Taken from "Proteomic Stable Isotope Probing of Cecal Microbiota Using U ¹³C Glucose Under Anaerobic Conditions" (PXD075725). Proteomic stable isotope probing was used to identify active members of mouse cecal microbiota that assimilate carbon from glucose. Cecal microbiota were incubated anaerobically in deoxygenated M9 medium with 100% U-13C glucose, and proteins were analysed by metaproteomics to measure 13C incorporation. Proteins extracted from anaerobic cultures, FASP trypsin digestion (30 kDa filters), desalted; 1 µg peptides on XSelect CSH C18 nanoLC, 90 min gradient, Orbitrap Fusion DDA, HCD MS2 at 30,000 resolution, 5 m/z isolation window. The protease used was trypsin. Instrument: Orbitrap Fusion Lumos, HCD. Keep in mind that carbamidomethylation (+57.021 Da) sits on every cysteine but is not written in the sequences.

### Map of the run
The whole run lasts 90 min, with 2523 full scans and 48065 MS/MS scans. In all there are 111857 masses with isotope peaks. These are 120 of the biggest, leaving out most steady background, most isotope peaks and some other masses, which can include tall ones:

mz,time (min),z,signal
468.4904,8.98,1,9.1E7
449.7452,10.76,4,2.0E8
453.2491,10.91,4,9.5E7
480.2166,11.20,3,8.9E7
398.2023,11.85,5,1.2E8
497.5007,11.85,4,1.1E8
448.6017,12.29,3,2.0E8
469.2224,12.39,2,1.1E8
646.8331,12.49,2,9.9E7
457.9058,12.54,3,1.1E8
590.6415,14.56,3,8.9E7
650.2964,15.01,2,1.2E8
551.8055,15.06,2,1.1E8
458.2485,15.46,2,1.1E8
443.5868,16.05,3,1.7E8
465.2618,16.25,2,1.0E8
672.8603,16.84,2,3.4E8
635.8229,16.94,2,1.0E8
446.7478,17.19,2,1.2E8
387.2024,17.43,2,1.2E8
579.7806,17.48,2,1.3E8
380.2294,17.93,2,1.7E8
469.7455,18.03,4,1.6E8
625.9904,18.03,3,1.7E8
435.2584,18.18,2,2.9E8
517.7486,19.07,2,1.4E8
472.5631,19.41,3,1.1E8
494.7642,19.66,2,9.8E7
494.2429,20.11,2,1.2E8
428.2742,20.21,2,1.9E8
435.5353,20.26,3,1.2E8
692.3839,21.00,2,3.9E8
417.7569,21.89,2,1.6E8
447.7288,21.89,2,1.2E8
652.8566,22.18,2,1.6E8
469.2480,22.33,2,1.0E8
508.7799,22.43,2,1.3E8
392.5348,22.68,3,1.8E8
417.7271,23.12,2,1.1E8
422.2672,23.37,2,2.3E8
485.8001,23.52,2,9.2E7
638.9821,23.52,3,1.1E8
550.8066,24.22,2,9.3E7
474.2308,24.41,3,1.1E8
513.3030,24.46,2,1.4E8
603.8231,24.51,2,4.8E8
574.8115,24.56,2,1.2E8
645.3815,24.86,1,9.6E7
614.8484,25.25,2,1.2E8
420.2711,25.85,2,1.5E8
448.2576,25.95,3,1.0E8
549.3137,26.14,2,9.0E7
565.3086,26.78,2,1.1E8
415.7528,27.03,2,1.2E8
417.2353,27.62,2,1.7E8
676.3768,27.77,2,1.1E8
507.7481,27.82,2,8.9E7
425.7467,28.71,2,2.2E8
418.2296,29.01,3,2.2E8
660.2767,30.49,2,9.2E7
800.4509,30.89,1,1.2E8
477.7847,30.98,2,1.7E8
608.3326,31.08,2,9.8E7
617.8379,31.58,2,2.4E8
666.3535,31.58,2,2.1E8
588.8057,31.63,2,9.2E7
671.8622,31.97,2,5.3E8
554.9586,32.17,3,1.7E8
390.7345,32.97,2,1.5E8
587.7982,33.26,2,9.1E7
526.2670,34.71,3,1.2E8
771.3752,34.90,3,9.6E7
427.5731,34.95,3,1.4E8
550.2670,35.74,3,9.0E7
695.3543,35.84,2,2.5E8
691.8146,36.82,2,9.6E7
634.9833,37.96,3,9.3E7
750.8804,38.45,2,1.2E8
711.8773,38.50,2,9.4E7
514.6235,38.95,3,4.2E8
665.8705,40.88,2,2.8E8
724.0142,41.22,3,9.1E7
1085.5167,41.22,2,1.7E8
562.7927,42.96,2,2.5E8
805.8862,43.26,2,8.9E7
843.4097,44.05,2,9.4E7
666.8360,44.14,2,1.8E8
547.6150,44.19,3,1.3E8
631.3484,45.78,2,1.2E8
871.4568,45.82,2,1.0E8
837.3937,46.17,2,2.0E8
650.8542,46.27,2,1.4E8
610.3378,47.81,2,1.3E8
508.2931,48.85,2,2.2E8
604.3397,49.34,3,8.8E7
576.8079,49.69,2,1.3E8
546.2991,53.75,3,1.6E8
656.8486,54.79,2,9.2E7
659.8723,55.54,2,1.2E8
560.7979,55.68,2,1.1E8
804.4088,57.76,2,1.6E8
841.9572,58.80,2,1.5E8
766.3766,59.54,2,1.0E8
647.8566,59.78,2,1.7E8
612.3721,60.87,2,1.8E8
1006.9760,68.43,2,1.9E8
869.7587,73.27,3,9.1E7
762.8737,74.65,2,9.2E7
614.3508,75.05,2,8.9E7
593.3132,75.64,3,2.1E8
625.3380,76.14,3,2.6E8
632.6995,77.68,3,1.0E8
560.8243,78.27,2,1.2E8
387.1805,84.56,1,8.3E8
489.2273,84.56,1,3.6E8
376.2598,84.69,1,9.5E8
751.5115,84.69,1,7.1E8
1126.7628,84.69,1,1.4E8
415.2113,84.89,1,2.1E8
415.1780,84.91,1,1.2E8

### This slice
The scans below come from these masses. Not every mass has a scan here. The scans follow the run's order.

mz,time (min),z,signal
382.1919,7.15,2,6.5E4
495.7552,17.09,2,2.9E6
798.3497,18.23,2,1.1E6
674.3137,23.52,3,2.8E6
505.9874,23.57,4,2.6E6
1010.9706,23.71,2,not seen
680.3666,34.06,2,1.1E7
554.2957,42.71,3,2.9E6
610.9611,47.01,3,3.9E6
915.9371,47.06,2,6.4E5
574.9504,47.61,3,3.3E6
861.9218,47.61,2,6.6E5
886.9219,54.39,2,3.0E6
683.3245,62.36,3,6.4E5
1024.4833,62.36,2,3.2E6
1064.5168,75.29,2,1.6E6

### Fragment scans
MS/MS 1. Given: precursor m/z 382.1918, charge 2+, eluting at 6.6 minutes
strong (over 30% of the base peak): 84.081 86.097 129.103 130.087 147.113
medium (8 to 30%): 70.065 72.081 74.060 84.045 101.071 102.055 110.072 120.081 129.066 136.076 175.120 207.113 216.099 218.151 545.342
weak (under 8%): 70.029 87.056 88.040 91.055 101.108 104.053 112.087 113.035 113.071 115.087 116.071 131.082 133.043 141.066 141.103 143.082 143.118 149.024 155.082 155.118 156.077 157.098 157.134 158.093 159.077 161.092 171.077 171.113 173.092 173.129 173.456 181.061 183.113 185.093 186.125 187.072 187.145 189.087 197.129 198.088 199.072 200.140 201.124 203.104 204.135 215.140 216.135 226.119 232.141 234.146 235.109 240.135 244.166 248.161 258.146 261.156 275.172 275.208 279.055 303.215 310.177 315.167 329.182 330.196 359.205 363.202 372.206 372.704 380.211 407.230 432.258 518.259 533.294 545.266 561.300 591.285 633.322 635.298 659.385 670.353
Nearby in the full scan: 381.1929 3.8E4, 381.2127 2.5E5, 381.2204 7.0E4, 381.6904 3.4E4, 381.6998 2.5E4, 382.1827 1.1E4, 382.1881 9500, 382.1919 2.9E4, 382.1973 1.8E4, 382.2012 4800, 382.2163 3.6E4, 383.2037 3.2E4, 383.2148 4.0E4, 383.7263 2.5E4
Suggested sequence: none found

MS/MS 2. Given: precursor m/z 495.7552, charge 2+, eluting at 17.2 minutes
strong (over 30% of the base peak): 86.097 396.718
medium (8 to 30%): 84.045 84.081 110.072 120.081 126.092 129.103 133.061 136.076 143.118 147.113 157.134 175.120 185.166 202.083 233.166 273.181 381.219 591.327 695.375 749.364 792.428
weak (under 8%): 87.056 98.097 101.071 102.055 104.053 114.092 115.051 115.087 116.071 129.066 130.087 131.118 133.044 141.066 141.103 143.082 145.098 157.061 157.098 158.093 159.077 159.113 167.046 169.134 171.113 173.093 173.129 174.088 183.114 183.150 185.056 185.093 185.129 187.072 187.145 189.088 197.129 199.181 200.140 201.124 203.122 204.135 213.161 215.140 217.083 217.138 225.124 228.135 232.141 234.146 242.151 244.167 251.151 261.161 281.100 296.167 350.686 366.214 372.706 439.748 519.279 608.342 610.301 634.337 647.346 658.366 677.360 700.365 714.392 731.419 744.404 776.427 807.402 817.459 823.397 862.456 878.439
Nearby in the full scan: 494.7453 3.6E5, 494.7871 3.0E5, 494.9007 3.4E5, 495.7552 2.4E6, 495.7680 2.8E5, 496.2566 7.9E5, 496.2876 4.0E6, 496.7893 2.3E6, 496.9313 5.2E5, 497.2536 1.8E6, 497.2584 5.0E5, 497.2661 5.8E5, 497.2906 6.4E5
Suggested sequence: no confident match

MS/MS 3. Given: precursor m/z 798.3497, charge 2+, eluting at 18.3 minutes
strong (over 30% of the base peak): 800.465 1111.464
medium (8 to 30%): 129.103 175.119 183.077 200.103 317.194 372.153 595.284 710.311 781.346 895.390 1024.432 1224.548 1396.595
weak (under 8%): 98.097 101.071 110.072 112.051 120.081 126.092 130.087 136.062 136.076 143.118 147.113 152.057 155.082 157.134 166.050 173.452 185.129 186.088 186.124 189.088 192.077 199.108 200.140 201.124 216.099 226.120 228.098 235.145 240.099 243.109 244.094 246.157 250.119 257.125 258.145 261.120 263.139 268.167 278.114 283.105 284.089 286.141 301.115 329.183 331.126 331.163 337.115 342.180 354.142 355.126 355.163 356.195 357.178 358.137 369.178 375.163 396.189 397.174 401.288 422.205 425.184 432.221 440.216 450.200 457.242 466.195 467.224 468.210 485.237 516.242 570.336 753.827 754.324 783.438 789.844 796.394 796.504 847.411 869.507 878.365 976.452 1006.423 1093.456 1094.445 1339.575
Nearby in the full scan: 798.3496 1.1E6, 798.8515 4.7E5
Suggested sequence: AQGDLSENADYDAAR
Estimated confidence: 99%
Fragment assignments:
1111.464	y(10)
200.103	b(2)
895.390	y(8)
1024.432	y(9)
183.077	b(2)-17
595.284	y(5)
317.194	y(3)
710.311	y(6)
175.119	y(1)
781.346	y(7)
1396.595	y(13)
372.153	b(4)
1224.548	y(11)
301.115	internal QGD
432.221	y(4)
257.125	b(3)
136.076	imm(Y)
457.242	a(5)
355.126	b(4)-17
201.124	internal LS
1094.445	y(10)-17
246.157	y(2)
354.142	b(4)-18
485.237	b(5)
1339.575	y(12)
754.324	y(14)-17^2+
101.071	imm(Q)
286.141	internal GDL
244.094	internal EN
1006.423	y(9)-18
753.827	y(14)-18^2+
789.844	parent-17^2+
186.088	internal QG
216.099	internal EN-28
878.365	y(8)-17
468.210	b(5)-17
1093.456	y(10)-18
331.126	internal SEN
467.224	b(5)-18
240.099	b(3)-17

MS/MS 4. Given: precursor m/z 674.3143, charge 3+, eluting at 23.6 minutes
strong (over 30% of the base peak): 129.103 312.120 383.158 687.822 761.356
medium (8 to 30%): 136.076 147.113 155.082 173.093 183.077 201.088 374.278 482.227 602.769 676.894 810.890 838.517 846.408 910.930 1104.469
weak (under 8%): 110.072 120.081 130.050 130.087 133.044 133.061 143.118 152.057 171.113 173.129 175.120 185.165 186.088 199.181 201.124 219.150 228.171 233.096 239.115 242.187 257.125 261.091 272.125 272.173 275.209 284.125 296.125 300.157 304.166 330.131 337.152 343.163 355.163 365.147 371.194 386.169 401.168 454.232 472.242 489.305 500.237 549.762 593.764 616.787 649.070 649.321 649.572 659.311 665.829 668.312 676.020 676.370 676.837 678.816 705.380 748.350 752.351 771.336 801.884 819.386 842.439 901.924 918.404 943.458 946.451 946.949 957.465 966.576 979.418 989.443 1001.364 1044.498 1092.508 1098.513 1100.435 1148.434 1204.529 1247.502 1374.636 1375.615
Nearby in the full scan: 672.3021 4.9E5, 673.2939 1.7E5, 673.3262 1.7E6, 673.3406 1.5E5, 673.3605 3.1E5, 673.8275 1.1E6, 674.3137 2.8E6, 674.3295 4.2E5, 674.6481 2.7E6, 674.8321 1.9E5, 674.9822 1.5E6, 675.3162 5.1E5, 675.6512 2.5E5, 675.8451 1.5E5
Suggested sequence: EAEAVFGICSDHSEDVKK
Estimated confidence: 99%
Fragment assignments:
761.356	y(13)^2+
383.158	b(4)-18
687.822	y(12)^2+
312.120	b(3)-18
129.103	y(1)-18
810.890	y(14)^2+
201.088	b(2)
846.408	y(15)^2+
173.093	a(2)
183.077	b(2)-18
602.769	y(10)^2+
910.930	y(16)^2+
482.227	b(5)-18
147.113	y(1)
374.278	y(3)
401.168	b(4)
330.131	b(3)
659.311	y(11)^2+
1204.529	y(10)
752.351	y(13)-18^2+
842.439	y(7)
275.209	y(2)
1044.498	y(9)
120.081	imm(F)
143.118	internal AV-28
130.087	y(1)-17
500.237	b(5)
705.380	y(6)
272.125	internal AEA
678.816	y(12)-18^2+
300.157	internal EAV
901.924	y(16)-18^2+
110.072	imm(H)
957.465	y(8)
489.305	y(4)
946.949	y(17)^2+ iso1
472.242	a(5)
171.113	internal AV
304.166	internal VFG
1374.636	y(12)
668.312	parent-18^3+
946.451	y(17)^2+
371.194	internal AEAV
801.884	y(14)-18^2+
228.171	internal VK
593.764	y(10)-18^2+
133.044	imm(C(cam))
Probably co-isolated: IKDAFGEGYSMK [z=2] - b(2) 242.187, y(7) 771.336, y(8) 918.404, y(9) 989.443, y(10) 1104.469

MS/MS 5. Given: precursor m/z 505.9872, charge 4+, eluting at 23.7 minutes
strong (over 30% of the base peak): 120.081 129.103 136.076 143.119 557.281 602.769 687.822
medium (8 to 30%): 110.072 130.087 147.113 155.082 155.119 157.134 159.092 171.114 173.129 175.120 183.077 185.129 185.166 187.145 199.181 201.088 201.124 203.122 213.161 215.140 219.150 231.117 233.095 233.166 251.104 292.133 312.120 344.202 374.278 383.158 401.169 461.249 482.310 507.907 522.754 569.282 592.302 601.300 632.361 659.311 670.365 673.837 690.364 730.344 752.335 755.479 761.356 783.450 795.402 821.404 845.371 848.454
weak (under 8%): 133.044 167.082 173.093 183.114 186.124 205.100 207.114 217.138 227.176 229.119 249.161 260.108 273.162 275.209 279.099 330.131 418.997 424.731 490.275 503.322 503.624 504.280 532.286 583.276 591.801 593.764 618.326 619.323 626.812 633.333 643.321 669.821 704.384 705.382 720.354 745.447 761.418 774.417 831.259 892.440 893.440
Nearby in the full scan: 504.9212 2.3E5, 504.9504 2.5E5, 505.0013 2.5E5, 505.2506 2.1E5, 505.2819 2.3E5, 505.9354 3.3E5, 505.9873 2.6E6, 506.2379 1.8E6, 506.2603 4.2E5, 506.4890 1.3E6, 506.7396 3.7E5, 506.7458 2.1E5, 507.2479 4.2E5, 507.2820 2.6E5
The same neutral mass as scan 4, in a different charge state and at about the same time. Shared peaks include that scan's y(1), y(2), y(3), y(6), y(10)^2+, y(11)^2+, y(12)^2+ and y(13)^2+.
Suggested sequence: EAEAVFGICSDHSEDVKK
Estimated confidence: 99%
Fragment assignments:
120.081	imm(F)
129.103	y(1)-18
602.769	y(10)^2+
687.822	y(12)^2+
147.113	y(1)
383.158	b(4)-18
312.120	b(3)-18
201.088	b(2)
761.356	y(13)^2+
130.087	y(1)-17
659.311	y(11)^2+
522.754	y(9)^2+
183.077	b(2)-18
401.169	b(4)
374.278	y(3)
507.907	y(13)^3+
110.072	imm(H)
173.093	a(2)
593.764	y(10)-18^2+
705.382	y(6)
275.209	y(2)
133.044	imm(C(cam))
330.131	b(3)

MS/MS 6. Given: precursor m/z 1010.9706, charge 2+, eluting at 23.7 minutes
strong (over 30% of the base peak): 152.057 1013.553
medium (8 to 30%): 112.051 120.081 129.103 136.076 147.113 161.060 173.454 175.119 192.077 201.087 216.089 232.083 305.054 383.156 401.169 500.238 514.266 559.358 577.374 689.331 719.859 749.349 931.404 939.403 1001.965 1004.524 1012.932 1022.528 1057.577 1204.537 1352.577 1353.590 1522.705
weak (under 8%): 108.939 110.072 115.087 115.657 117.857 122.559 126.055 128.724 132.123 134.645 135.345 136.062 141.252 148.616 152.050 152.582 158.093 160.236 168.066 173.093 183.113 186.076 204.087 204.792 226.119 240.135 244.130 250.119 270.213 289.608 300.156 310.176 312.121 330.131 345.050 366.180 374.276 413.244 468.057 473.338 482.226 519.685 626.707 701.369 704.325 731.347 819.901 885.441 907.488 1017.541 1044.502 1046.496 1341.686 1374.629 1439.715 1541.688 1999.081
The same neutral mass as scan 4, at another charge and at about the same time. Recurring here: that scan's b(3), b(4), b(5), y(1), y(3), y(9), y(10) and y(12).
Suggested sequence: EAEAVFGICSDHSEDVKK
Estimated confidence: 99%
Fragment assignments:
129.103	y(1)-18
147.113	y(1)
401.169	b(4)
1204.537	y(10)
1001.965	parent-18^2+
500.238	b(5)
201.087	b(2)
120.081	imm(F)
383.156	b(4)-18
1374.629	y(12)
110.072	imm(H)
374.276	y(3)
482.226	b(5)-18
312.121	b(3)-18
1044.502	y(9)
173.093	a(2)
330.131	b(3)
704.325	b(7)

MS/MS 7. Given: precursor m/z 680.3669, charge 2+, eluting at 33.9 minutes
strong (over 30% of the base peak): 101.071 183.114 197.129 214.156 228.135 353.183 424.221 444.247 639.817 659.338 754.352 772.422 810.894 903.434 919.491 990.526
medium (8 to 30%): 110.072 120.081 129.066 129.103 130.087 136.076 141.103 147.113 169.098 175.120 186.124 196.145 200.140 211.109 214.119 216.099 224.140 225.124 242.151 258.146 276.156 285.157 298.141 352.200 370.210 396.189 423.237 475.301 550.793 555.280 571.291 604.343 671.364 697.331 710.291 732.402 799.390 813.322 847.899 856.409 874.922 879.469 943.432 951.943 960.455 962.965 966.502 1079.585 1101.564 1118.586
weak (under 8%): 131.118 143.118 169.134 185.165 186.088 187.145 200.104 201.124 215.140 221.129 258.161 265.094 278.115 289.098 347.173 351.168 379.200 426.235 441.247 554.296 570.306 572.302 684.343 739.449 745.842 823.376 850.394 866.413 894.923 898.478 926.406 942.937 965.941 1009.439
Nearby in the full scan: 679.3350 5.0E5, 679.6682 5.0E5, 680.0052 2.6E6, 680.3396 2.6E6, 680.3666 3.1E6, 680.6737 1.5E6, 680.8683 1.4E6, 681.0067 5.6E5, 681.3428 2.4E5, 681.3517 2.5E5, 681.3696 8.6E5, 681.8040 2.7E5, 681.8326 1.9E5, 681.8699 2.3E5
Suggested sequence: QLQAFLSQPAEK
Estimated confidence: 99%
Fragment assignments:
444.247	y(4)
353.183	b(3)-17
214.156	a(2)
659.338	y(6)
772.422	y(7)
919.491	y(8)
990.526	y(9)
424.221	b(4)-17
101.071	a(1)
183.114	internal LS-18
671.364	parent-18^2+
242.151	b(2)
120.081	imm(F)
129.103	y(1)-18
224.140	b(2)-18
1118.586	y(10)
370.210	b(3)
298.141	internal PAE
147.113	y(1)
225.124	b(2)-17
352.200	b(3)-18
216.099	internal SQ
555.280	y(5)-17
258.146	y(2)-18
169.098	internal PA
141.103	internal PA-28
550.793	y(10)-18^2+
276.156	y(2)
423.237	b(4)-18
130.087	y(1)-17
571.291	b(5)-17
1101.564	y(10)-17
426.235	y(4)-18
200.104	internal QA
201.124	internal LS
570.306	b(5)-18
898.478	b(8)-18
572.302	y(5)
347.173	internal QAF
441.247	b(4)
554.296	y(5)-18
Probably co-isolated: INVNTECQLSFQEATRK [z=3] - b(2) 228.135, y(4) 475.301, y(5) 604.343, y(6) 732.402, y(7) 879.469, y(8) 966.502, y(9) 1079.585

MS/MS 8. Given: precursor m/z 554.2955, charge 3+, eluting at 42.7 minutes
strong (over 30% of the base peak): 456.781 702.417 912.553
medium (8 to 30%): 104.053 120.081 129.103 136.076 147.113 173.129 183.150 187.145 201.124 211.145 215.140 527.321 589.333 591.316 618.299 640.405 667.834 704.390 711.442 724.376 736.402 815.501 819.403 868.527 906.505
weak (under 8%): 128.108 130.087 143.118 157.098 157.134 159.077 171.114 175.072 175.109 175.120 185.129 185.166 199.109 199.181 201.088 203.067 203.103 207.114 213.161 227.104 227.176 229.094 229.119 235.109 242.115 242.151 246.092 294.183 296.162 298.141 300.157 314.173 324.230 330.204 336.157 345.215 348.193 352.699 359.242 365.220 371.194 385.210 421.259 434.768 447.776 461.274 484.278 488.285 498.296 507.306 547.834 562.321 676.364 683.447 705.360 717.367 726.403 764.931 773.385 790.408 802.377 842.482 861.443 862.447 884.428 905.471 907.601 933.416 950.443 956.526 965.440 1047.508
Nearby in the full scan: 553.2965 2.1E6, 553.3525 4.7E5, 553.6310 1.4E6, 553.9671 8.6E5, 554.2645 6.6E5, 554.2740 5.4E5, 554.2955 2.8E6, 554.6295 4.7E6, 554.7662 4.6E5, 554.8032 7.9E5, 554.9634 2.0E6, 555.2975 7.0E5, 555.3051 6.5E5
Suggested sequence: KVLADLAMNNPEAFK
Estimated confidence: 99%
Fragment assignments:
711.442	b(7)
591.316	y(5)
211.145	b(2)-17
129.103	y(1)-18
640.405	b(6)
819.403	y(7)
120.081	imm(F)
104.053	imm(M)
527.321	b(5)
147.113	y(1)
950.443	y(8)
130.087	y(1)-17
324.230	b(3)-17
705.360	y(6)
296.162	y(5)^2+
842.482	b(8)
365.220	y(3)
300.157	internal LAD
294.183	y(2)
298.141	internal PEA
933.416	y(8)-17
956.526	b(9)
683.447	a(7)
371.194	internal ADLA
348.193	y(3)-17
717.367	y(13)^2+
802.377	y(7)-17
Probably co-isolated: LAAEIIDAANNTGASVK [z=3] - b(2) 185.129, b(4) 385.210, y(5) 461.274, b(5) 498.296, y(6) 562.321, y(7) 676.364, b(7) 726.403, y(8) 790.408, y(9) 861.443, y(11) 1047.508

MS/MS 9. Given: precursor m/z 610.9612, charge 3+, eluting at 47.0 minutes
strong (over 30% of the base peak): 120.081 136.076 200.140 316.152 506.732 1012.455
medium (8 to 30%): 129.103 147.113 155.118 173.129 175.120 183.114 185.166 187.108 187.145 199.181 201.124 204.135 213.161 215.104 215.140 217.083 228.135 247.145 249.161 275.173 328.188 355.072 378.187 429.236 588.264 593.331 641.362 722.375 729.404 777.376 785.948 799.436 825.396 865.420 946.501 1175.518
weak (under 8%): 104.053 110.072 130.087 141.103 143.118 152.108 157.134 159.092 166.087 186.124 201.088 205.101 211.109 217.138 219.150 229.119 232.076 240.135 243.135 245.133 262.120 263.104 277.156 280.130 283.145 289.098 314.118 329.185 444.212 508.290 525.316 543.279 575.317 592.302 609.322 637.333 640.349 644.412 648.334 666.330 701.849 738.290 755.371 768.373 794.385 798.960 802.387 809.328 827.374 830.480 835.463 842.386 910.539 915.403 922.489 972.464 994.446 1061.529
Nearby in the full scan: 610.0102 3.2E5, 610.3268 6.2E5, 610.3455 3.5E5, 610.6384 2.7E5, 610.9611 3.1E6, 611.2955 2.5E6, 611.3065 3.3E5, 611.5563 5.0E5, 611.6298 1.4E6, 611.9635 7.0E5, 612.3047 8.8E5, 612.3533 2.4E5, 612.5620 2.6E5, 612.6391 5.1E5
Suggested sequence: NLTDVLYPCDDHIAGK
Estimated confidence: 99%
Fragment assignments:
200.140	a(2)
1012.455	y(9)
506.732	y(9)^2+
136.076	imm(Y)
316.152	internal TDV
129.103	y(1)-18
228.135	b(2)
588.264	y(10)^2+
429.236	internal LTDV
1175.518	y(10)
249.161	internal LY-28
328.188	internal DVL
147.113	y(1)
213.161	internal VL
185.166	internal VL-28
215.140	internal LT
204.135	y(2)
378.187	y(7)^2+
275.173	y(3)
217.083	internal TD
187.145	internal LT-28
215.104	internal DV
187.108	y(2)-17
915.403	y(8)
738.290	internal PCDDHI
508.290	y(5)-17
525.316	y(5)
329.185	b(3)
130.087	y(1)-17
640.349	y(6)
755.371	y(7)
110.072	imm(H)
186.124	y(2)-18
444.212	b(4)
277.156	internal LY
994.446	y(9)-18
211.109	b(2)-17
543.279	b(5)

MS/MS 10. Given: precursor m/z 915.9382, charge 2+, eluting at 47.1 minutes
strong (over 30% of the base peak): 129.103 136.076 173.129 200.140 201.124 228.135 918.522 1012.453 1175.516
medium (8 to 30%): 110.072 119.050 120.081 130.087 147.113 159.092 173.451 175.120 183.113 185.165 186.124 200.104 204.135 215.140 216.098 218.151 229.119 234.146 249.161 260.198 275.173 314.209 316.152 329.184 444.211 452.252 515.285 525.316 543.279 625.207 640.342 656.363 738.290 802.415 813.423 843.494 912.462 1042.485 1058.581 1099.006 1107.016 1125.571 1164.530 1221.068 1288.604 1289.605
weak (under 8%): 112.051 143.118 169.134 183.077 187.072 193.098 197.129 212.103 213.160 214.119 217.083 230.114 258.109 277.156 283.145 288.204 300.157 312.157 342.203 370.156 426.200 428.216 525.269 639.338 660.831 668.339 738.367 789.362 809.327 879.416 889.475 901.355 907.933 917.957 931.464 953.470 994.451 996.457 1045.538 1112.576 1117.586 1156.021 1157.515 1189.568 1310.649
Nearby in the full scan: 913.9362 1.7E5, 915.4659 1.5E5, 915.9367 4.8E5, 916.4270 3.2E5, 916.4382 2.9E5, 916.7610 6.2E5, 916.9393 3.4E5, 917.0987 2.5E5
Same neutral mass as scan 9, at another charge and at about the same time. The peaks in common include scan 9's b(5), y(1), y(2), y(3), y(5), y(6), y(9) and y(10).
Suggested sequence: NLTDVLYPCDDHIAGK
Estimated confidence: 99%
Fragment assignments:
1012.453	y(9)
136.076	imm(Y)
129.103	y(1)-18
200.140	a(2)
228.135	b(2)
1175.516	y(10)
147.113	y(1)
444.211	b(4)
543.279	b(5)
738.290	internal PCDDHI
1289.605	y(11) iso1
1288.604	y(11)
525.316	y(5)
110.072	imm(H)
130.087	y(1)-17
316.152	internal TDV
204.135	y(2)
186.124	y(2)-18
275.173	y(3)
640.342	y(6)
329.184	b(3)
515.285	a(5)
656.363	b(6)
625.207	internal PCDDH
525.269	b(5)-18
639.338	b(6)-17
1157.515	y(10)-18
312.157	b(3)-17
426.200	b(4)-18
994.451	y(9)-18

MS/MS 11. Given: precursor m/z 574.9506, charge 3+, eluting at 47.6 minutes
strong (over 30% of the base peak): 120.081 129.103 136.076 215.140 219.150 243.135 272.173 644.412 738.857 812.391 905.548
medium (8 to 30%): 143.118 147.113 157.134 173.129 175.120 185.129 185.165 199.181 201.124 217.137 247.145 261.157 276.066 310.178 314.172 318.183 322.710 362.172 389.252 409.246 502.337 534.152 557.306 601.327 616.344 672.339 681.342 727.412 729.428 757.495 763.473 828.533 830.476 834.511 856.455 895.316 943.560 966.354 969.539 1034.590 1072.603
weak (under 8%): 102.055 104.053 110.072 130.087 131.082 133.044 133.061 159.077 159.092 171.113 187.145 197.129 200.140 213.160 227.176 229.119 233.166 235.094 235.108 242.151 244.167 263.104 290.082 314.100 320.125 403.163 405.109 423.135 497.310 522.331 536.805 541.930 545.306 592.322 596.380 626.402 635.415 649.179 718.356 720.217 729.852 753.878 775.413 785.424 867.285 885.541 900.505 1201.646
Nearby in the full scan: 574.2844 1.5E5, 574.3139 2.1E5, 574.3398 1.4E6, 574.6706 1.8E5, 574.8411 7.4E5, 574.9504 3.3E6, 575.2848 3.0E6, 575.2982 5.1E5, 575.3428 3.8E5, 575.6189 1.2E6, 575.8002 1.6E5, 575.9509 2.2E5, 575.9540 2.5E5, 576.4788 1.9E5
Suggested sequence: VFDCEEDAIAAIKGGK
Estimated confidence: 99%
Fragment assignments:
120.081	imm(F)
219.150	a(2)
738.857	y(14)^2+
644.412	y(7)
129.103	y(1)-18
812.391	y(15)^2+
681.342	y(13)^2+
389.252	y(4)
261.157	y(3)
247.145	b(2)
157.134	internal AI-28
757.495	y(8)
502.337	y(5)
943.560	y(10)
147.113	y(1)
1072.603	y(11)
276.066	internal DC
966.354	b(8)
828.533	y(9)
185.129	internal AI
322.710	y(7)^2+
601.327	y(12)^2+
895.316	b(7)
362.172	b(3)
672.339	y(13)-18^2+
534.152	internal DCEE
1201.646	y(12)
405.109	internal DCE
541.930	y(15)^3+
130.087	y(1)-17
263.104	internal FD
102.055	imm(E)
729.852	y(14)-18^2+
290.082	internal CE
235.108	internal FD-28
536.805	y(11)^2+
131.082	y(3)^2+
133.044	imm(C(cam))
592.322	y(12)-18^2+
423.135	internal FDC

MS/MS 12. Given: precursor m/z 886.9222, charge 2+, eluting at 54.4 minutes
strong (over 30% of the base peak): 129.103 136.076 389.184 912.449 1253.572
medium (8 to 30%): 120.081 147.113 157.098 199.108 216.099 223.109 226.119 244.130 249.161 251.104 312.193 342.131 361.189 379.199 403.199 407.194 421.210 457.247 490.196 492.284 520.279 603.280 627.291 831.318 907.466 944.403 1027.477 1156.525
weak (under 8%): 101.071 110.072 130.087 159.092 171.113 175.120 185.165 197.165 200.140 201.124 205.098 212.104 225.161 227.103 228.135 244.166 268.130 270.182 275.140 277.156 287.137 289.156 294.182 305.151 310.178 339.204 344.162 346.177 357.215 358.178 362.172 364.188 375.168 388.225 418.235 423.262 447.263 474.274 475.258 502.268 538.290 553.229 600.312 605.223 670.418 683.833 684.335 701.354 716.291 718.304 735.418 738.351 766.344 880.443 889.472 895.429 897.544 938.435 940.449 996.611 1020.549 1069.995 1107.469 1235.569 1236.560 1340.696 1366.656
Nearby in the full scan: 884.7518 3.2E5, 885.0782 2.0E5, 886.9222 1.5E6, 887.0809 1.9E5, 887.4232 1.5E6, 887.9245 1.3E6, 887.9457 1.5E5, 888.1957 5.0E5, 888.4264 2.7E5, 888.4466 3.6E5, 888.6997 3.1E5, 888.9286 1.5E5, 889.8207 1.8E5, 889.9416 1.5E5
Suggested sequence: GVSYLPEDPNYDLYK
Estimated confidence: 99%
Fragment assignments:
1253.572	y(10)
912.449	y(7)
136.076	imm(Y)
389.184	b(4)-18
129.103	a(2)
223.109	internal SY-28
244.130	b(3)
226.119	b(3)-18
627.291	y(10)^2+
251.104	internal SY
492.284	a(5)
1027.477	y(8)
379.199	a(4)
342.131	internal PED
157.098	b(2)
490.196	internal DPNY
407.194	b(4)
147.113	y(1)
249.161	internal YL-28
1156.525	y(9)
520.279	b(5)
199.108	internal PE-28
603.280	internal PNYDL
1366.656	y(11)
502.268	b(5)-18
364.188	internal SYL
277.156	internal YL
227.103	internal PE
716.291	internal PEDPNY
310.178	y(2)
423.262	y(3)
538.290	y(4)
346.177	internal SYL-18
701.354	y(5)
766.344	internal PNYDLY
940.449	b(9)-18
212.104	internal PN
375.168	internal PNY
130.087	y(1)-17
895.429	y(7)-17
684.335	y(11)^2+ iso1
683.833	y(11)^2+
1235.569	b(11)
553.229	internal PEDPN

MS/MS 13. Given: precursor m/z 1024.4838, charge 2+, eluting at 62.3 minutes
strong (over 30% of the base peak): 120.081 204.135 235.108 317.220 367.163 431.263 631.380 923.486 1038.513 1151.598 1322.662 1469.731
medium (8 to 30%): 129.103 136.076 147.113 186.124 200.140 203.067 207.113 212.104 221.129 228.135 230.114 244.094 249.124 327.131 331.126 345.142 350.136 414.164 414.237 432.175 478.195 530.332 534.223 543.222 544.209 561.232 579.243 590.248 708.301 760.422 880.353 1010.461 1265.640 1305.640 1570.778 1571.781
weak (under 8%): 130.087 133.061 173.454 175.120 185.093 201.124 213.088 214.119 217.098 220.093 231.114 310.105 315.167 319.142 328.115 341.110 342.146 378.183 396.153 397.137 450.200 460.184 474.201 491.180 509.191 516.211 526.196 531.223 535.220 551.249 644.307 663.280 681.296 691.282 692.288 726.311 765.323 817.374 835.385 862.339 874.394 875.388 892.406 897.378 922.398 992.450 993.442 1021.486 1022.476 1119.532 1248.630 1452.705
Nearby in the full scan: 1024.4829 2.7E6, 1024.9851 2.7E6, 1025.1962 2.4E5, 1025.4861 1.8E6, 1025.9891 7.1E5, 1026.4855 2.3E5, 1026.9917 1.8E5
Suggested sequence: FSDQTFGNIDYETVNLGK
Estimated confidence: 99%
Fragment assignments:
431.263	y(4)
1038.513	y(9)
1322.662	y(12)
120.081	imm(F)
204.135	y(2)
631.380	y(6)
1469.731	y(13)
923.486	y(8)
317.220	y(3)
1151.598	y(10)
235.108	b(2)
760.422	y(7)
561.232	b(5)-18
244.094	internal DQ
530.332	y(5)
579.243	b(5)
207.113	a(2)
350.136	b(3)
331.126	internal SDQ
478.195	b(4)
129.103	y(1)-18
327.131	internal DQT-18
1265.640	y(11)
1571.781	y(14) iso1
414.237	y(4)-17
1570.778	y(14)
345.142	internal DQT
708.301	b(6)-18
212.104	internal QT-18
147.113	y(1)
221.129	internal TF-28
136.076	imm(Y)
186.124	y(2)-18
432.175	internal SDQT
1305.640	y(12)-17
203.067	internal SD
228.135	internal NI
249.124	internal TF
1010.461	b(9)
880.353	b(8)-17
200.140	internal NI-28
230.114	internal QT
726.311	b(6)
130.087	y(1)-17
1021.486	y(9)-17
450.200	a(4)
315.167	internal TVN
993.442	b(9)-17
897.378	b(8)
551.249	a(5)
214.119	internal VN
1452.705	y(13)-17
319.142	internal FGN
201.124	internal TV
217.098	b(2)-18
765.323	b(7)-18
460.184	b(4)-18
231.114	internal TF-18
509.191	internal DYET
992.450	b(9)-18

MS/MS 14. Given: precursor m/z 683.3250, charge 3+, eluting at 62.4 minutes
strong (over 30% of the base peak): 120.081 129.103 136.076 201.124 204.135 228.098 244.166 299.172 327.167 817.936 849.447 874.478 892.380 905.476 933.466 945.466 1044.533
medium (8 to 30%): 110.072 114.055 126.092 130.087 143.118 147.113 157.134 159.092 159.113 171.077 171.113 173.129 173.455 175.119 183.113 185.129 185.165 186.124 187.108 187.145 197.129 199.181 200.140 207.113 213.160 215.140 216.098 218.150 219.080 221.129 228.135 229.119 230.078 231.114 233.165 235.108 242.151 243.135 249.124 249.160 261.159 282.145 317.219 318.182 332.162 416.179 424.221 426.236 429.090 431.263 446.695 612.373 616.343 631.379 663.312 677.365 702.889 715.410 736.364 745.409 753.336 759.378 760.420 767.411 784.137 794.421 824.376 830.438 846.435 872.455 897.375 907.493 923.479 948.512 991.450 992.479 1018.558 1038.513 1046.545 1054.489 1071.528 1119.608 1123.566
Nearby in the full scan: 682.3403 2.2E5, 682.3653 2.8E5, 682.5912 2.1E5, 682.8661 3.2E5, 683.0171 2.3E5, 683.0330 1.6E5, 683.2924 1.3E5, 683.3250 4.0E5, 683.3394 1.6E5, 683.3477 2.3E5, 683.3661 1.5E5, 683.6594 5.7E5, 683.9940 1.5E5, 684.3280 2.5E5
Same neutral mass as scan 13, in a different charge state and at about the same time. Shared peaks include that scan's y(1), y(2), y(3), y(4), y(6), y(7), y(8) and y(9).
Suggested sequence: FSDQTFGNIDYETVNLGK
Estimated confidence: 99%
Fragment assignments:
120.081	imm(F)
136.076	imm(Y)
129.103	y(1)-18
905.476	y(8)-18
204.135	y(2)
147.113	y(1)
1038.513	y(9)
186.124	y(2)-18
923.479	y(8)
631.379	y(6)
317.219	y(3)
187.108	y(2)-17
760.420	y(7)
130.087	y(1)-17
207.113	a(2)
159.113	y(3)^2+
235.108	b(2)
897.375	b(8)
431.263	y(4)

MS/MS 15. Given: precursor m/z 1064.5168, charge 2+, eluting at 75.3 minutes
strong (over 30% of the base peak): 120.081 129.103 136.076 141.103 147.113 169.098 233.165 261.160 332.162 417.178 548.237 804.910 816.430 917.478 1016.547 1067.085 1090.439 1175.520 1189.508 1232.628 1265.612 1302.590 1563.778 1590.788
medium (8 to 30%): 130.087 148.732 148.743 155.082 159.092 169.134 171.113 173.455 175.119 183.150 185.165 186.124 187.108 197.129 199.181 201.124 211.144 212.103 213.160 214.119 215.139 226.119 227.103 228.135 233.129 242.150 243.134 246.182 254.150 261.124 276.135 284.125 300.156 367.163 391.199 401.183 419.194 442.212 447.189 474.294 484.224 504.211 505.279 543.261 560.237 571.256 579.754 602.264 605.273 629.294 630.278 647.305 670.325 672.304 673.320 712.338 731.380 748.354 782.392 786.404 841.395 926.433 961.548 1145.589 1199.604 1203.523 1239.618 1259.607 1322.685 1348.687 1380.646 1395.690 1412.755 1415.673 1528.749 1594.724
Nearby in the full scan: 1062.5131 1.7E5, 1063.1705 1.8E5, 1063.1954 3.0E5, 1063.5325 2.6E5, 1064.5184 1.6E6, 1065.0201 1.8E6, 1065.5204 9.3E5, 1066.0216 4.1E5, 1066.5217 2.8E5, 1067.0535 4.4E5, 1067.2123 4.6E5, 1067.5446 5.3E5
Suggested sequence: FIVSPGFDPEIVDYCIEK
Estimated confidence: 90%
Fragment assignments:
120.081	imm(F)
136.076	imm(Y)
233.165	a(2)
129.103	y(1)-18
261.160	b(2)
1265.612	y(10)
147.113	y(1)
841.395	y(14)^2+
130.087	y(1)-17
926.433	y(7)
712.338	y(5)
1380.646	y(11)

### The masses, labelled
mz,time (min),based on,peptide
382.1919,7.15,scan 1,unlabelled
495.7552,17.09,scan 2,unlabelled
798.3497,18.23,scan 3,AQGDLSENADYDAAR
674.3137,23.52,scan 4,EAEAVFGICSDHSEDVKK
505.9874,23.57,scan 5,EAEAVFGICSDHSEDVKK
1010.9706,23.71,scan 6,EAEAVFGICSDHSEDVKK
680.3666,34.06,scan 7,QLQAFLSQPAEK
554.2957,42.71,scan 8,KVLADLAMNNPEAFK
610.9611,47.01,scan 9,NLTDVLYPCDDHIAGK
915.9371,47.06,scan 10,NLTDVLYPCDDHIAGK
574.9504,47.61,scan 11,VFDCEEDAIAAIKGGK
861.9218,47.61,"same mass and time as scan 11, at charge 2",VFDCEEDAIAAIKGGK
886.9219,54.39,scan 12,GVSYLPEDPNYDLYK
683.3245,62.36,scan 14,FSDQTFGNIDYETVNLGK
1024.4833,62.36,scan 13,FSDQTFGNIDYETVNLGK
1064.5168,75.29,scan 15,FIVSPGFDPEIVDYCIEK